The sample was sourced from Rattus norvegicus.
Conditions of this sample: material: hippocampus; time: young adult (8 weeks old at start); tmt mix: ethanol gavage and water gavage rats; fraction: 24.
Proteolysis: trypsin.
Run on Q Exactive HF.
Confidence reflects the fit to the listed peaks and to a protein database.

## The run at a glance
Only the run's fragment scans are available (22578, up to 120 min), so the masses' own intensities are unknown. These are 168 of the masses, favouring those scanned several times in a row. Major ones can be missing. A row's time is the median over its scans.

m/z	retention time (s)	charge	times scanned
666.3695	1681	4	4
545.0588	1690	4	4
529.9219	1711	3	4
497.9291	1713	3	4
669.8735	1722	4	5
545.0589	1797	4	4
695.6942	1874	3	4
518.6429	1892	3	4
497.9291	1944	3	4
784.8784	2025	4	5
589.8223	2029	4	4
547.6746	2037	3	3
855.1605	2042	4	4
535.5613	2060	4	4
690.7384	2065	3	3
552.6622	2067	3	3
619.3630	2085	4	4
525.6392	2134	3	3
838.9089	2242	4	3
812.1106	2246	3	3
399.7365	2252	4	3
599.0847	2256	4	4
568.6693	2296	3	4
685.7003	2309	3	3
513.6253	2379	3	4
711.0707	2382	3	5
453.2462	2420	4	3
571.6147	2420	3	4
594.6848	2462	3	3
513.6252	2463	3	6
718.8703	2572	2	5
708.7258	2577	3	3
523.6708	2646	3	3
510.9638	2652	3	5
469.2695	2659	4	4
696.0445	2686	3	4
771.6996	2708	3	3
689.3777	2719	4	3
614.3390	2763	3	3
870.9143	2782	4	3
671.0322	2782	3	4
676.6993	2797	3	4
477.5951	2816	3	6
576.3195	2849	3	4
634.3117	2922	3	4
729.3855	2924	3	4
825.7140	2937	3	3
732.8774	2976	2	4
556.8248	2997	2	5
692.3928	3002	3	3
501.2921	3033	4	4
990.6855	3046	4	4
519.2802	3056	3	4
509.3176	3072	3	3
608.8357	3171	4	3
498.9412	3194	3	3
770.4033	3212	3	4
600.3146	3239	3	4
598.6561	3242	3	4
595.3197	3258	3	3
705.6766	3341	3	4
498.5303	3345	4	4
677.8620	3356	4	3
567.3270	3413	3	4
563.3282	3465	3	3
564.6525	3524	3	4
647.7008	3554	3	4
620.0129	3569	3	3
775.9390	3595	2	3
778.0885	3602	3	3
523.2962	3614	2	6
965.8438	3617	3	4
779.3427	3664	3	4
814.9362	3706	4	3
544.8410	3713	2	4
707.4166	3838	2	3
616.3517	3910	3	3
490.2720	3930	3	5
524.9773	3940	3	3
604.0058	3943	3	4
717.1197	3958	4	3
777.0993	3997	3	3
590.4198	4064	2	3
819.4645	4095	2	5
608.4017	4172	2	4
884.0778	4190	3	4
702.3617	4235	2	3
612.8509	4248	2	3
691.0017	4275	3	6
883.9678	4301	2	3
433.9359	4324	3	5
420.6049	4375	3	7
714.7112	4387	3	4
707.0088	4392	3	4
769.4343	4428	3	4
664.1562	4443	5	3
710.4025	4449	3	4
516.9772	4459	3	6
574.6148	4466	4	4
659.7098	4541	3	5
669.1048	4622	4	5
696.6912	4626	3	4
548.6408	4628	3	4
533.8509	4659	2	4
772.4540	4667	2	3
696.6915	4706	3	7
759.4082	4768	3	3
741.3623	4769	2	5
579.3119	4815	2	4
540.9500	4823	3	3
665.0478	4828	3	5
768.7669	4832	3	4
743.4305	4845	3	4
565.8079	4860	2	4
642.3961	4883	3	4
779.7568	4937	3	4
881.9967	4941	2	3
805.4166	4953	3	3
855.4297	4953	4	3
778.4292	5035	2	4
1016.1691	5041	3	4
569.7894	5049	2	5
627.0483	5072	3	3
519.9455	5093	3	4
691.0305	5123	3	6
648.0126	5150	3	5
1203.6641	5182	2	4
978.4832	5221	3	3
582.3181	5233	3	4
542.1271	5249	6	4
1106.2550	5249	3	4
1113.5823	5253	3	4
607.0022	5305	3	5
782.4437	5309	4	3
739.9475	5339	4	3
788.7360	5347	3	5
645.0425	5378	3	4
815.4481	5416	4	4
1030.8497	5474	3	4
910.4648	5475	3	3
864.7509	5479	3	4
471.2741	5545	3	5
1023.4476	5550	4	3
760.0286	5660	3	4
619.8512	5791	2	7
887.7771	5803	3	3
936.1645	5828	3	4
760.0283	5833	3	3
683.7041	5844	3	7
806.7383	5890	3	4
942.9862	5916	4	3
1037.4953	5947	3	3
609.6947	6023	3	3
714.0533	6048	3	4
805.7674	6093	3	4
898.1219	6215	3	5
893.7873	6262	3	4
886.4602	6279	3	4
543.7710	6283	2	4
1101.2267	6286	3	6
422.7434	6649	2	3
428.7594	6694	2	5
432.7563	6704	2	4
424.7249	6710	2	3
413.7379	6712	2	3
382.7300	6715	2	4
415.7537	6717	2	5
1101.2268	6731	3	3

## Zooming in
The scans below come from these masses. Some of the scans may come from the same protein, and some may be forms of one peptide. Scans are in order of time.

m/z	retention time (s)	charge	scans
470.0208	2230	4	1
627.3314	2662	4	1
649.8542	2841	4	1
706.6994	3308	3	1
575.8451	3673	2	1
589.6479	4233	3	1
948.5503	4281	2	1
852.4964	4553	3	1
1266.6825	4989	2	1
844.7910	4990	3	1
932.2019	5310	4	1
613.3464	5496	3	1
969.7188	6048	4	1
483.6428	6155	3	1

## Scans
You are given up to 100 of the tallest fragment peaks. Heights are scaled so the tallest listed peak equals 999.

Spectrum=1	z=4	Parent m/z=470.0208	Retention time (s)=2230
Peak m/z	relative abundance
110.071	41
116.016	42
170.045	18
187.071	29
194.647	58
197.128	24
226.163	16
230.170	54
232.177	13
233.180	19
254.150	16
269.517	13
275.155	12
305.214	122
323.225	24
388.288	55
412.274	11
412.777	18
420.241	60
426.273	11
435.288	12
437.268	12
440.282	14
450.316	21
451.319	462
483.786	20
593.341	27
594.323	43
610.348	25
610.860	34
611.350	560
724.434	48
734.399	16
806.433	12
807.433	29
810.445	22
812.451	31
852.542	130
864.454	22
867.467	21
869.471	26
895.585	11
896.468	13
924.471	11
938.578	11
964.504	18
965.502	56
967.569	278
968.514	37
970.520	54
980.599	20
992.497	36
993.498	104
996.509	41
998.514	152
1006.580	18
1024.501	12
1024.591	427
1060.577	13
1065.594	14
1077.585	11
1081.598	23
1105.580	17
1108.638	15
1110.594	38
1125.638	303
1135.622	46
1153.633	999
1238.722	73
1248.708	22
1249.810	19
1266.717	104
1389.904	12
Likeliest peptide: (+304.21)-DK(+304.21)DGELC(+57.02)K(+304.21), secure, 99%
Assignments: y1 451.319; y1²⁺ 226.163; y2 611.350; y3 724.434; b1 420.241; b2 852.542; b3 967.569; b4 1024.591; b5 1153.633; b6 1266.717; y2-H2O 593.341; y2-NH3 594.323; b4-H2O 1006.580; b5-H2O 1135.622; b6-H2O 1248.708; a5 1125.638; a6 1238.722; int GE 187.071; int K(+304.21)DGE 734.399; tag ion 305.214

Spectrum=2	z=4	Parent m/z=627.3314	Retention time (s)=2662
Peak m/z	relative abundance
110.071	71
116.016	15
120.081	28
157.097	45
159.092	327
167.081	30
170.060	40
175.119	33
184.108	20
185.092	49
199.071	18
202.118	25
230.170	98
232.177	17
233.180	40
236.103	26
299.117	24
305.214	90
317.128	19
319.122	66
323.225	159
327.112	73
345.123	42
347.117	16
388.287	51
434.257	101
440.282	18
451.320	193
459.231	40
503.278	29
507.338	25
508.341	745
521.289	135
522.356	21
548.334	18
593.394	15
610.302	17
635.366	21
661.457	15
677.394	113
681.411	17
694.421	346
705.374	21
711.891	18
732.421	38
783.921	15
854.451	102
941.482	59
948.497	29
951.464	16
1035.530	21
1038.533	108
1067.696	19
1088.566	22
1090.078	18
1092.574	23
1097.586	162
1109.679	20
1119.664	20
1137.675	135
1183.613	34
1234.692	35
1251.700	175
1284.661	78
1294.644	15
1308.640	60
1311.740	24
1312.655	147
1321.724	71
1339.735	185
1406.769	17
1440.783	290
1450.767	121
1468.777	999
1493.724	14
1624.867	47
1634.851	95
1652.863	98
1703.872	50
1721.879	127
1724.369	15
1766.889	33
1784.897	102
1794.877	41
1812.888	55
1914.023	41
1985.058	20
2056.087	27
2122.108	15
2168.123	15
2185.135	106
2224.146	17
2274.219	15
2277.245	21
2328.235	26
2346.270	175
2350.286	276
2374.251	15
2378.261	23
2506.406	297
Likeliest peptide: (+304.21)-ESPSK(+304.21)DSEPSC(+57.02)WGK(+304.21), secure, 99%
Assignments: y1 451.320; y2 508.341; y3 694.421; y4 854.451; y5 941.482; y6 1038.533; b1 434.257; b2 521.289; b4 705.374; b5 1137.675; b7 1339.735; b8 1468.777; b10 1652.863; b11 1812.888; y3-NH3 677.394; y10-NH3 1784.897; b2-H2O 503.278; b5-H2O 1119.664; b6-H2O 1234.692; b7-H2O 1321.724; b8-H2O 1450.767; b10-H2O 1634.851; b11-H2O 1794.877; a5 1109.679; a7 1311.740; a8 1440.783; a10 1624.867; int SP-CO 157.097; int SP-H2O 167.081; int SP 185.092; int C(+57.02)W-CO 319.122; int PSC(+57.02)-H2O 327.112; int PSC(+57.02) 345.123; int C(+57.02)W 347.117; int K(+304.21)D 548.334; int SK(+304.21)D 635.366; int PSK(+304.21)D 732.421; int PSK(+304.21)DSE 948.497; imm W 159.092; tag ion 305.214
Likely co-fragmented peptide: (+304.21)-EVSDK(+304.21)DRDFAAAAAK(+304.21) (4+), giving y2 522.356; y3 593.394; b12 1914.023; b13 1985.058; b14 2056.087

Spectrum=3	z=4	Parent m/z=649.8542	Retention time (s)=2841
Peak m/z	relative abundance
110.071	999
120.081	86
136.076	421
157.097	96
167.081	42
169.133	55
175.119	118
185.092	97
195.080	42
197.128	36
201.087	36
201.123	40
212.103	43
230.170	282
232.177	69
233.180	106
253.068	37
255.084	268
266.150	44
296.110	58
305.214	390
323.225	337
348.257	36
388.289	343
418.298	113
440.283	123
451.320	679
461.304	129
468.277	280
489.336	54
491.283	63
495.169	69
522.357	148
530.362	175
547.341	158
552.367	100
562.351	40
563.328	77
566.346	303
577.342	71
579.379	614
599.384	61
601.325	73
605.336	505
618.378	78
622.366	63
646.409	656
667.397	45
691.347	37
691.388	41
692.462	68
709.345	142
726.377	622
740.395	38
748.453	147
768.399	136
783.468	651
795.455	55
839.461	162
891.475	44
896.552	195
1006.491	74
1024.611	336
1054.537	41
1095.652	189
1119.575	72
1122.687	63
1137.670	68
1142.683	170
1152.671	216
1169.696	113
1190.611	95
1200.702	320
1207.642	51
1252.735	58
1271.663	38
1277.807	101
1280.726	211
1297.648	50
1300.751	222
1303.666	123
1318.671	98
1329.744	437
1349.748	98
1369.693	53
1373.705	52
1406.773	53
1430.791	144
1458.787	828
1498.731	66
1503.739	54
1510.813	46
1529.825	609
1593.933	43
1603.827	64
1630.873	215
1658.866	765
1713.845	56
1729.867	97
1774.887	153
Likeliest peptide: (+304.21)-YHYK(+304.21)EEAEVIC(+57.02)DK(+304.21), secure, 99%
Assignments: y1 451.320; y2 566.346; y3 726.377; y4 839.461; b1 468.277; b2 605.336; b3 768.399; b4 1200.702; b5 1329.744; b6 1458.787; b7 1529.825; b8 1658.866; y3-NH3 709.345; a1 440.283; a2 577.342; a6 1430.791; a8 1630.873; int EA 201.087; int K(+304.21)E 562.351; imm H 110.071; imm Y 136.076; tag ion 305.214

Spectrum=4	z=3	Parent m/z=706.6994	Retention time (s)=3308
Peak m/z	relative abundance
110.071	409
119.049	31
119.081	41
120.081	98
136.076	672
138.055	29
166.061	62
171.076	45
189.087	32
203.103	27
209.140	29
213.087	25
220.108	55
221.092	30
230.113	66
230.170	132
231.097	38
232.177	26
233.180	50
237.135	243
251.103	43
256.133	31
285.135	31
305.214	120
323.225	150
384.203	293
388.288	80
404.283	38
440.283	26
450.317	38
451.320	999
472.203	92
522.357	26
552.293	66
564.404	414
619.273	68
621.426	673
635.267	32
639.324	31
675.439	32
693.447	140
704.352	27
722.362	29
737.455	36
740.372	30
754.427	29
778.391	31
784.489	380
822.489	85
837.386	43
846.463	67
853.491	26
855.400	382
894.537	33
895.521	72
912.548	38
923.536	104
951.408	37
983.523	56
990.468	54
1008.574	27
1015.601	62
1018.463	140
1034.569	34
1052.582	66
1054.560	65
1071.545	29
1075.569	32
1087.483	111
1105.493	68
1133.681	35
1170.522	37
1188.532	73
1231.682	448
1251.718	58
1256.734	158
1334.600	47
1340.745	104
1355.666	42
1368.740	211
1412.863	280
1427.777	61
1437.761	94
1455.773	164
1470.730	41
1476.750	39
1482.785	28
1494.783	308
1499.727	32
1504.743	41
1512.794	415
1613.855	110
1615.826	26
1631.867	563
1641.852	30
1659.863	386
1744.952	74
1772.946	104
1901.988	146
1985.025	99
Likeliest peptide: VHFPASTDYSTQYGLK(+304.21), secure, 99%
Assignments: y1 451.320; y2 564.404; y3 621.426; y4 784.489; y5 912.548; b2 237.135; b3 384.203; b5 552.293; b6 639.324; b7 740.372; b8 855.400; b9 1018.463; b10 1105.493; b12 1334.600; y5-NH3 895.521; b7-H2O 722.362; b8-H2O 837.386; b10-H2O 1087.483; b11-H2O 1188.532; a2 209.140; a9 990.468; int ST-H2O 171.076; int ST 189.087; int YG 221.092; int TQ 230.113; int YS 251.103; int HF 285.135; int PASTD 472.203; int PASTDY 635.267; imm H 110.071; imm F 120.081; imm Y 136.076; tag ion 305.214

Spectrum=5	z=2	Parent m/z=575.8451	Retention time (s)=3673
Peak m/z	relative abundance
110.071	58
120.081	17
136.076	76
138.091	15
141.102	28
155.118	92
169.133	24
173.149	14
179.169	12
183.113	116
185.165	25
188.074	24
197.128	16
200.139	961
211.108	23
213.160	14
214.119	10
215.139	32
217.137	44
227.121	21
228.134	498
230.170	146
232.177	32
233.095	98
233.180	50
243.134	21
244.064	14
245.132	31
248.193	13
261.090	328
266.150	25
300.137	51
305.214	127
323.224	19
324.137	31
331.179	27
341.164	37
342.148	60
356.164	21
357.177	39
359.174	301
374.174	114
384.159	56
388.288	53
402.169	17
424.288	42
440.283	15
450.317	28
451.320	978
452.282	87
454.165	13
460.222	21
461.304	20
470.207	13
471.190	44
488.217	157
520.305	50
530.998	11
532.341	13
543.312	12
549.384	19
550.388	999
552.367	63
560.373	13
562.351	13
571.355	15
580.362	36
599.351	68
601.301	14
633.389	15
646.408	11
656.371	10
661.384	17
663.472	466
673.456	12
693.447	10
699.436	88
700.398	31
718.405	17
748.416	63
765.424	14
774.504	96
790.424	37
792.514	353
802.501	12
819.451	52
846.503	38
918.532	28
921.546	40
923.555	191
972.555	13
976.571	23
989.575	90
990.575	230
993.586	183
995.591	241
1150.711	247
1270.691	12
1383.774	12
Likeliest peptide: NLMEIVK(+304.21), secure, 98%
Assignments: y1 451.320; y2 550.388; y3 663.472; y4 792.514; y5 923.555; b2 228.134; b3 359.174; b4 488.217; b5 601.301; y4-H2O 774.504; b2-NH3 211.108; b3-H2O 341.164; b3-NH3 342.148; b4-H2O 470.207; b4-NH3 471.190; a2 200.139; a3 331.179; a4 460.222; int IV-CO 185.165; int IV 213.160; int EI-CO 215.139; int LM-CO 217.137; int ME-CO 233.095; int EI 243.134; int LM 245.132; int ME 261.090; int LME-H2O 356.164; int LME 374.174; tag ion 305.214

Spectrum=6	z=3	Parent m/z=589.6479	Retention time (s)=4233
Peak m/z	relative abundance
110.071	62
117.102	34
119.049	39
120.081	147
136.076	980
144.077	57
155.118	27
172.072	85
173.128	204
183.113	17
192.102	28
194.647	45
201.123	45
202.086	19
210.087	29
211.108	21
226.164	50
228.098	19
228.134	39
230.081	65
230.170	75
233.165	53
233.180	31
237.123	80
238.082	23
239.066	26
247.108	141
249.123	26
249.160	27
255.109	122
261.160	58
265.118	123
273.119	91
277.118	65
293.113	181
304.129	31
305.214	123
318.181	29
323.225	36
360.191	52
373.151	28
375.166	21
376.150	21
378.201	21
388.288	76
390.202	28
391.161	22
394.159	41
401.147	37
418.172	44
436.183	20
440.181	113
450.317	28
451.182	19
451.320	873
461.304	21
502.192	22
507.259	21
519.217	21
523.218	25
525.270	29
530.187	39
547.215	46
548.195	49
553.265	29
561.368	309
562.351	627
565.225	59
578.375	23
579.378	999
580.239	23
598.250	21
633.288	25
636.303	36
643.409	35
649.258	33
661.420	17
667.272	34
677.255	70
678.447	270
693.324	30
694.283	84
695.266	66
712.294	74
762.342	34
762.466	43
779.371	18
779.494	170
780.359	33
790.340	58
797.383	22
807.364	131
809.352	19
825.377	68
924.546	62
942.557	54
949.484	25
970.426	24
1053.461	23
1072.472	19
Likeliest peptide: NGTYEFLYTVQK(+304.21), secure, 99%
Assignments: y1 451.320; y1²⁺ 226.164; y2 579.378; y3 678.447; y4 779.494; y5 942.557; b2 172.072; b3 273.119; b4 436.183; b5 565.225; b6 712.294; b7 825.377; y2-H2O 561.368; y2-NH3 562.351; y3-NH3 661.420; y4-NH3 762.466; y5-H2O 924.546; b3-H2O 255.109; b4-H2O 418.172; b5-H2O 547.215; b5-NH3 548.195; b6-H2O 694.283; b6-NH3 695.266; b7-H2O 807.364; b8-H2O 970.426; a2 144.077; a7 797.383; int TV-CO 173.128; int TV-H2O 183.113; int TV 201.123; int VQ 228.134; int FL-CO 233.165; int TY-CO 237.123; int TY-H2O 247.108; int EF-CO 249.123; int FL 261.160; int TY 265.118; int EF 277.118; int YE 293.113; int LYT-H2O 360.191; int TYE-H2O 376.150; int LYT 378.201; int EFL 390.202; int TYE 394.159; int YEF 440.181; int GTYE 451.182; int FLYT 525.270; int YEFL 553.265; imm F 120.081; imm Y 136.076; tag ion 305.214

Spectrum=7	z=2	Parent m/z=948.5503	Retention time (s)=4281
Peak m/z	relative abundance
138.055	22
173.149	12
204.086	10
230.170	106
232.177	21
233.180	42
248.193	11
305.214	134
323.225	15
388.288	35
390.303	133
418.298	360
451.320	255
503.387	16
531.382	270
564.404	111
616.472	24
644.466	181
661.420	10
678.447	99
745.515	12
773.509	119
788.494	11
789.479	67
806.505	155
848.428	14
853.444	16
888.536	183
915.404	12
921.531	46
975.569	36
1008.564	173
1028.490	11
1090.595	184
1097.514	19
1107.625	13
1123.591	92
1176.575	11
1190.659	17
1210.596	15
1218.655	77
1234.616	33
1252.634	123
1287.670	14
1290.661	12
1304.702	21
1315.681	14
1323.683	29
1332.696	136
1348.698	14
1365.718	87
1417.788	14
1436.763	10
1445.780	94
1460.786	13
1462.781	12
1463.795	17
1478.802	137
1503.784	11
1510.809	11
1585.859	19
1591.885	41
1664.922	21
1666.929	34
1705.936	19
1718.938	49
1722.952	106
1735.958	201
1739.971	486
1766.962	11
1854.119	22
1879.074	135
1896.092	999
Likeliest peptide: (+304.21)-ILIEDSDQNLK(+304.21), secure, 99%
Assignments: y1 451.320; y2 564.404; y3 678.447; y4 806.505; y5 921.531; y6 1008.564; y7 1123.591; y8 1252.634; y9 1365.718; y10 1478.802; b1 418.298; b2 531.382; b3 644.466; b4 773.509; b5 888.536; b6 975.569; b7 1090.595; b8 1218.655; b9 1332.696; b10 1445.780; y3-NH3 661.420; y4-H2O 788.494; y4-NH3 789.479; y8-H2O 1234.616; y9-NH3 1348.698; y10-H2O 1460.786; b9-NH3 1315.681; a1 390.303; a2 503.387; a3 616.472; a4 745.515; a8 1190.659; a9 1304.702; a10 1417.788; precursor 1896.092; tag ion 305.214

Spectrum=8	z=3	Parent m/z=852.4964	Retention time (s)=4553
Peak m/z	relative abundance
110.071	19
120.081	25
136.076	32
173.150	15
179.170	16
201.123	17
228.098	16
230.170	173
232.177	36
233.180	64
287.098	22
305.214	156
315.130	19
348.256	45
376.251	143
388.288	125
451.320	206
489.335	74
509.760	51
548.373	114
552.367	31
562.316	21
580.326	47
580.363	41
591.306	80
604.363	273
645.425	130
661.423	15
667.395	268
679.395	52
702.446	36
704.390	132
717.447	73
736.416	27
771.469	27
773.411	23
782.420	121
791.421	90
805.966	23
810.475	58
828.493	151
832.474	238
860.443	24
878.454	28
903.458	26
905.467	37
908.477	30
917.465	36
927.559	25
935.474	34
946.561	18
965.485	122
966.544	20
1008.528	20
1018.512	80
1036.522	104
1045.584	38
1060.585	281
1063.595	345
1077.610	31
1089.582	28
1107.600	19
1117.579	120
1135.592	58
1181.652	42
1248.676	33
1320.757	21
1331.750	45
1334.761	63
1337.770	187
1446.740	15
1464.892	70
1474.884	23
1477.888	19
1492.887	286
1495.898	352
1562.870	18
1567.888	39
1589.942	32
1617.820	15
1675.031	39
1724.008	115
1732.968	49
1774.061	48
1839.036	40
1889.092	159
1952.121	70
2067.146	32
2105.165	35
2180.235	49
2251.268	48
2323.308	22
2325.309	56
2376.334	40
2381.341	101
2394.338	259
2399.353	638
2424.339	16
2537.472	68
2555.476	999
Likeliest peptide: (+304.21)-ALDIDLDK(+304.21)PLADSEK(+304.21), secure, 99%
Assignments: y1 451.320; y2 580.363; y3 667.395; y4 782.420; y6 966.544; y7 1063.595; y8 1495.898; y9²⁺ 805.966; y10 1724.008; y11 1839.036; y12 1952.121; y13 2067.146; y14 2180.235; b1 376.251; b2 489.335; b3 604.363; b4 717.447; b5 832.474; b7 1060.585; b8 1492.887; b9 1589.942; b11 1774.061; b12 1889.092; b14 2105.165; y7-H2O 1045.584; y8-H2O 1477.888; b8-H2O 1474.884; a1 348.256; a8 1464.892; precursor 2555.476; int LDK(+304.21) 661.423; tag ion 305.214

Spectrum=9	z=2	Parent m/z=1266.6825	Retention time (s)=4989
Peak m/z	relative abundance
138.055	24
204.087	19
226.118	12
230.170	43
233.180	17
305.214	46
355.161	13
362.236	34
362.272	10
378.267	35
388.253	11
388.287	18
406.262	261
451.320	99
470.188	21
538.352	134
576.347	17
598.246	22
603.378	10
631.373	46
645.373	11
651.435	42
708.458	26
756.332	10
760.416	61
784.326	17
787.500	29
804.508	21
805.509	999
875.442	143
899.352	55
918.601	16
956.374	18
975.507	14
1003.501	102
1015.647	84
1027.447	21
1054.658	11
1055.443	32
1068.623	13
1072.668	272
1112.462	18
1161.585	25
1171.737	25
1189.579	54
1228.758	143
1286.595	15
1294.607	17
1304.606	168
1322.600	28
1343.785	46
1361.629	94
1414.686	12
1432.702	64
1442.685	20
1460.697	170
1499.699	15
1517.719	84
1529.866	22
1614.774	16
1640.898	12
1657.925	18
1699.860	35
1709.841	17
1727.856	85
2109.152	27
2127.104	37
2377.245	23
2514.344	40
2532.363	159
Likeliest peptide: (+304.21)-TPQEDQWDGVGPIPGLSK(+304.21), secure, 99%
Assignments: y1 451.320; y2 538.352; y3 651.435; y4 708.458; y5 805.509; y6 918.601; y7 1015.647; y8 1072.668; y9 1171.737; y10 1228.758; y11 1343.785; y12 1529.866; y13 1657.925; y17 2127.104; b1 406.262; b3 631.373; b4 760.416; b5 875.442; b6 1003.501; b7 1189.579; b8 1304.606; b9 1361.629; b10 1460.697; b11 1517.719; b12 1614.774; b13 1727.856; y5-H2O 787.500; y8-H2O 1054.658; y13-NH3 1640.898; b8-H2O 1286.595; b10-H2O 1442.685; b11-H2O 1499.699; b13-H2O 1709.841; a1 378.267; a3 603.378; a6 975.507; a7 1161.585; a10 1432.702; a13 1699.860; precursor 2532.363; int PQ 226.118; int PQE 355.161; int PQED 470.188; int PQEDQ 598.246; int PQEDQW 784.326; tag ion 305.214

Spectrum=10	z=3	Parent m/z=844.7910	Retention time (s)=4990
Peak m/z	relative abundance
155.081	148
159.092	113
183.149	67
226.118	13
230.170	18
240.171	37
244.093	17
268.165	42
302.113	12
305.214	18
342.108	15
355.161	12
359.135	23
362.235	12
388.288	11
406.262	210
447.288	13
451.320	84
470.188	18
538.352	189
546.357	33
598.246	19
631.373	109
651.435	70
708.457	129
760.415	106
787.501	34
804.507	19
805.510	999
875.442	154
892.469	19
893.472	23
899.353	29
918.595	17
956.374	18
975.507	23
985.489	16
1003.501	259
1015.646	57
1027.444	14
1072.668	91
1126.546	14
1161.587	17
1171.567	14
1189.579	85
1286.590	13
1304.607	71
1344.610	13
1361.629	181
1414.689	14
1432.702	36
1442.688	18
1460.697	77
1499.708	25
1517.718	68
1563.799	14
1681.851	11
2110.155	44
Same neutral mass as scan 9, at another charge and at about the same time. The peaks in common include scan 9's y1, y2, y3, y4, y5, y6, y7 and y8.
Likeliest peptide: (+304.21)-TPQEDQWDGVGPIPGLSK(+304.21), secure, 99%
Assignments: y1 451.320; y2 538.352; y3 651.435; y4 708.457; y5 805.510; y6 918.595; y7 1015.646; y8 1072.668; b1 406.262; b3 631.373; b4 760.415; b5 875.442; b6 1003.501; b7 1189.579; b8 1304.607; b9 1361.629; b10 1460.697; b11 1517.718; y5-H2O 787.501; b6-H2O 985.489; b7-H2O 1171.567; b8-H2O 1286.590; b9-NH3 1344.610; b10-H2O 1442.688; b11-H2O 1499.708; a6 975.507; a7 1161.587; a10 1432.702; int GP 155.081; int PQ 226.118; int DQ 244.093; int GPI 268.165; int WD 302.113; int PQE 355.161; int WDG 359.135; int PQED 470.188; int PQEDQ 598.246; imm W 159.092; tag ion 305.214

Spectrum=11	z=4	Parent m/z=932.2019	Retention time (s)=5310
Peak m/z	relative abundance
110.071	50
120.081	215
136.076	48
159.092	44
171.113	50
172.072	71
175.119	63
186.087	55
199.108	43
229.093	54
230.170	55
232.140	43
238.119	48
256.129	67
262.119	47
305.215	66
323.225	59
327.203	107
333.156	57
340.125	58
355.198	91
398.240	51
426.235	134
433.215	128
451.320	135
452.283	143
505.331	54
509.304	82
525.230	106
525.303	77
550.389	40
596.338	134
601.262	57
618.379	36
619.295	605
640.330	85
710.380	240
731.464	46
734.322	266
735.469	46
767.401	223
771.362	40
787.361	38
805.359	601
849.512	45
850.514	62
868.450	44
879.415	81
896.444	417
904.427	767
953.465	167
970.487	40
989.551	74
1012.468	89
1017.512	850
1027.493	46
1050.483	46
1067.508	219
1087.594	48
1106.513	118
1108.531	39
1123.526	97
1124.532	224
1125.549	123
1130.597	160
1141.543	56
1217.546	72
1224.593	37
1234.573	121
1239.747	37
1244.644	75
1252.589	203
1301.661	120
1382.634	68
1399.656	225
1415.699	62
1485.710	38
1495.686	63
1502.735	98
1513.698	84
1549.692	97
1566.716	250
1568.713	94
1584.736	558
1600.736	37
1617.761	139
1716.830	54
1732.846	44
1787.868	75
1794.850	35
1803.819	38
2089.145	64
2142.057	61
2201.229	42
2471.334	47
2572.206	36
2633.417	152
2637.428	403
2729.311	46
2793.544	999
Likeliest peptide: (+304.21)-FGSNGEGNGQFNAPTGVAVDSNGNIIVADWGNSR, secure, 99%
Assignments: y1 175.119; y4 433.215; y5 619.295; y6 734.322; y7 805.359; y8 904.427; y9 1017.512; y10 1130.597; y11 1244.644; y12 1301.661; y13 1415.699; y14 1502.735; y15 1617.761; y16 1716.830; y17 1787.868; y21 2142.057; b1 452.283; b2 509.304; b3 596.338; b4 710.380; b5 767.401; b6 896.444; b7 953.465; b8 1067.508; b9 1124.532; b10 1252.589; b11 1399.656; b12 1513.698; b13 1584.736; y14-NH3 1485.710; y15-NH3 1600.736; b6-NH3 879.415; b8-NH3 1050.483; b9-H2O 1106.513; b10-H2O 1234.573; b11-NH3 1382.634; b12-H2O 1495.686; b13-H2O 1566.716; a6 868.450; a10 1224.593; int VA 171.113; int NG 172.072; int GQ 186.087; int PT 199.108; int GNG 229.093; int PTG-H2O 238.119; int PTG 256.129; int FN 262.119; int GVAV 327.203; int GQF 333.156; int PTGV 355.198; int GNII 398.240; int PTGVA 426.235; int PTGVAV 525.303; imm F 120.081; imm W 159.092; tag ion 305.215

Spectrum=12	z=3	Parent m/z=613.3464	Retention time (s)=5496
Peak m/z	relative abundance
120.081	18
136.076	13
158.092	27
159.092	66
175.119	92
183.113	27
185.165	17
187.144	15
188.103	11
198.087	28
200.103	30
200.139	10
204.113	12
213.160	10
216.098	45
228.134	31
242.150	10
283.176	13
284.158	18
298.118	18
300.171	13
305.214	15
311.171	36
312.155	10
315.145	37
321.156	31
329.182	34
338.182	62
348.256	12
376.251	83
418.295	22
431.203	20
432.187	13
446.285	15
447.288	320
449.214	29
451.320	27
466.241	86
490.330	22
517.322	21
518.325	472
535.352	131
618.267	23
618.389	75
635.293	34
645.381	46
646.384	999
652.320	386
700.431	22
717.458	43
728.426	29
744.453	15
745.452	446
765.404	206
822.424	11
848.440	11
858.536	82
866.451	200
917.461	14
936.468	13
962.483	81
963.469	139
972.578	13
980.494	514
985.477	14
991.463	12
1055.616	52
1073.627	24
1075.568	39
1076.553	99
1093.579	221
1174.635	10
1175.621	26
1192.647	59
Likeliest peptide: (+304.21)-AAAQVLNTLWQYR, secure, 99%
Assignments: y1 175.119; y2 338.182; y3 466.241; y4 652.320; y5 765.404; y6 866.451; y7 980.494; y8 1093.579; y9 1192.647; b1 376.251; b2 447.288; b3 518.325; b4 646.384; b5 745.452; b6 858.536; b7 972.578; b8 1073.627; y1-NH3 158.092; y2-NH3 321.156; y3-NH3 449.214; y4-NH3 635.293; y6-H2O 848.440; y7-H2O 962.483; y7-NH3 963.469; y8-H2O 1075.568; y8-NH3 1076.553; y9-H2O 1174.635; y9-NH3 1175.621; b5-NH3 728.426; b8-H2O 1055.616; a1 348.256; a3 490.330; a4 618.389; a5 717.458; int VL-CO 185.165; int NT-CO 188.103; int NT-H2O 198.087; int AQ 200.103; int QV-CO 200.139; int VL 213.160; int NT 216.098; int QV 228.134; int LW 300.171; int LNT-H2O 311.171; int WQ 315.145; int LNT 329.182; imm Y 136.076; imm W 159.092; tag ion 305.214

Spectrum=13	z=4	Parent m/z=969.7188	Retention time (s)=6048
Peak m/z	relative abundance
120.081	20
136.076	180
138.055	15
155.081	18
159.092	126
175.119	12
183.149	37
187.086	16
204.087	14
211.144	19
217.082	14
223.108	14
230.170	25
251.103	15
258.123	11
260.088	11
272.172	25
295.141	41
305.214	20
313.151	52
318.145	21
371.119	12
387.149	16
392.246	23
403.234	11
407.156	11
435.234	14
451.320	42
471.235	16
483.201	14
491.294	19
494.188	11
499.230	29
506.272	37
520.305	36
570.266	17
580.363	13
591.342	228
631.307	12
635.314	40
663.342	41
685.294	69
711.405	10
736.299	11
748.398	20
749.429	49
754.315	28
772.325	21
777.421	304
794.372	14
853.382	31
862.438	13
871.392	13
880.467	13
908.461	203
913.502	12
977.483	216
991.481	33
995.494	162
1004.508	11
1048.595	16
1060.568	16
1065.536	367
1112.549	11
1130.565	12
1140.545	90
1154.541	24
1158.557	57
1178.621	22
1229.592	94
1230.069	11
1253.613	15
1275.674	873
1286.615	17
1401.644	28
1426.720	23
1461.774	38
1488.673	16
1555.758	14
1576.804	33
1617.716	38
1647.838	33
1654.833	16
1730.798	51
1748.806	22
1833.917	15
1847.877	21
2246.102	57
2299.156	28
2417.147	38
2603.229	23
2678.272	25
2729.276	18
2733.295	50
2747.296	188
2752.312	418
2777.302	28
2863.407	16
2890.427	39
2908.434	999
Likeliest peptide: (+304.21)-SQAWMSYAGDSELPSQWADSVPLPGYIEAYPR, secure, 99%
Assignments: y1 175.119; y2 272.172; y3 435.234; y4 506.272; y5 635.314; y6 748.398; y9 1065.536; y10 1178.621; y11 1275.674; y13 1461.774; y14 1576.804; y15 1647.838; y16 1833.917; b1 392.246; b2 520.305; b3 591.342; b4 777.421; b5 908.461; b6 995.494; b7 1158.557; b8 1229.592; b9 1286.615; b10 1401.644; b11 1488.673; b12 1617.716; b13 1730.798; b6-H2O 977.483; b7-H2O 1140.545; a4 749.429; a5 880.467; a7 1130.565; int PG 155.081; int LP-CO 183.149; int LP 211.144; int SE 217.082; int SY-CO 223.108; int SY 251.103; int AW 258.123; int GDS 260.088; int PSQ-H2O 295.141; int PSQ 313.151; int PGY 318.145; int YAGD 407.156; int PSQW 499.230; int PSQWA 570.266; int PGYIEA 631.307; int PSQWAD 685.294; imm Y 136.076; imm W 159.092; tag ion 305.214

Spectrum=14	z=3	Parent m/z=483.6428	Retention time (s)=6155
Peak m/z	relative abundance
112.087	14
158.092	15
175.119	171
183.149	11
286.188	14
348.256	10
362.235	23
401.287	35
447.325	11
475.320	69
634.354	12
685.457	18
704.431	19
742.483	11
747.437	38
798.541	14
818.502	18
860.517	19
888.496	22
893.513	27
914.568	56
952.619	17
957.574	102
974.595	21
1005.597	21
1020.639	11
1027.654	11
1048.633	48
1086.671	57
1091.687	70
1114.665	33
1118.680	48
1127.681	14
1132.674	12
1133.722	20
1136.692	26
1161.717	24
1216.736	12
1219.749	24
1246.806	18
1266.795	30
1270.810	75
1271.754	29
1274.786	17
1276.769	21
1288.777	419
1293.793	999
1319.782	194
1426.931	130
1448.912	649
Likeliest peptide: (+304.21)-GLPILVELLR with a sodium ion in place of a proton (+21.982 Da) (unlocalised), probable, 90%
Assignments: y1 175.119; y3 401.287; y8 974.595; b1 362.235; b2 475.320; b4 685.457; b5 798.541; b7 1048.633; b8 1161.717; y1-NH3 158.092; y5-NH3 634.354; y6-NH3 747.437; y7-NH3 860.517; y8-NH3 957.574; a2 447.325; a7 1020.639; a8 1133.722; precursor 1448.912; imm R-NH3 112.087

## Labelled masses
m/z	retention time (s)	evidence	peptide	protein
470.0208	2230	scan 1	(+304.21)-DK(+304.21)DGELC(+57.02)K(+304.21)	Trim2
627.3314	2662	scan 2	(+304.21)-ESPSK(+304.21)DSEPSC(+57.02)WGK(+304.21)	Pkp4
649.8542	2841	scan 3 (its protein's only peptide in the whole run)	(+304.21)-YHYK(+304.21)EEAEVIC(+57.02)DK(+304.21)	Nanp (rests on one peptide)
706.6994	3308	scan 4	VHFPASTDYSTQYGLK(+304.21)	Pkp4
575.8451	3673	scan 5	NLMEIVK(+304.21)	Ap3d1
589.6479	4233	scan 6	NGTYEFLYTVQK(+304.21)	Trim2
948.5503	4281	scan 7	(+304.21)-ILIEDSDQNLK(+304.21)	Ap3d1
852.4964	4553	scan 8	(+304.21)-ALDIDLDK(+304.21)PLADSEK(+304.21)	Ap3d1
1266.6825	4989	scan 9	(+304.21)-TPQEDQWDGVGPIPGLSK(+304.21)	Pkp4
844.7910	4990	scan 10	(+304.21)-TPQEDQWDGVGPIPGLSK(+304.21)	Pkp4
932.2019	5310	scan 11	(+304.21)-FGSNGEGNGQFNAPTGVAVDSNGNIIVADWGNSR	Trim2
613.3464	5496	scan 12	(+304.21)-AAAQVLNTLWQYR	Pkp4
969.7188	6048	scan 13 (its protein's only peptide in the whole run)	(+304.21)-SQAWMSYAGDSELPSQWADSVPLPGYIEAYPR	RIKEN cDNA D430041D05 gene like (A0A8I6GJS5) (rests on one peptide)
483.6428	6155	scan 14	(+304.21)-GLPILVELLR + a sodium ion in place of a proton (+21.982 Da) (site open)	Pkp4

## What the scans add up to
- Scans 1, 6 and 11: 3 peptides of Tripartite motif-containing protein 2 (Trim2, D3ZQG6). These scans cover residues 352-359, 386-397 and 659-692 of its 744 residues.
- Scans 2, 4, 9, 10, 12 and 14: 5 peptides of Plakophilin 4 (Pkp4, F1M2K6). These scans cover residues 730-743, 751-768, 828-837, 938-950 and 1102-1117 of its 1146 residues.
- Scans 5, 7 and 8: 3 peptides of AP-3 complex subunit delta-1 (Ap3d1, F7F0K5). These scans cover residues 310-320, 372-378 and 797-811 of its 1204 residues.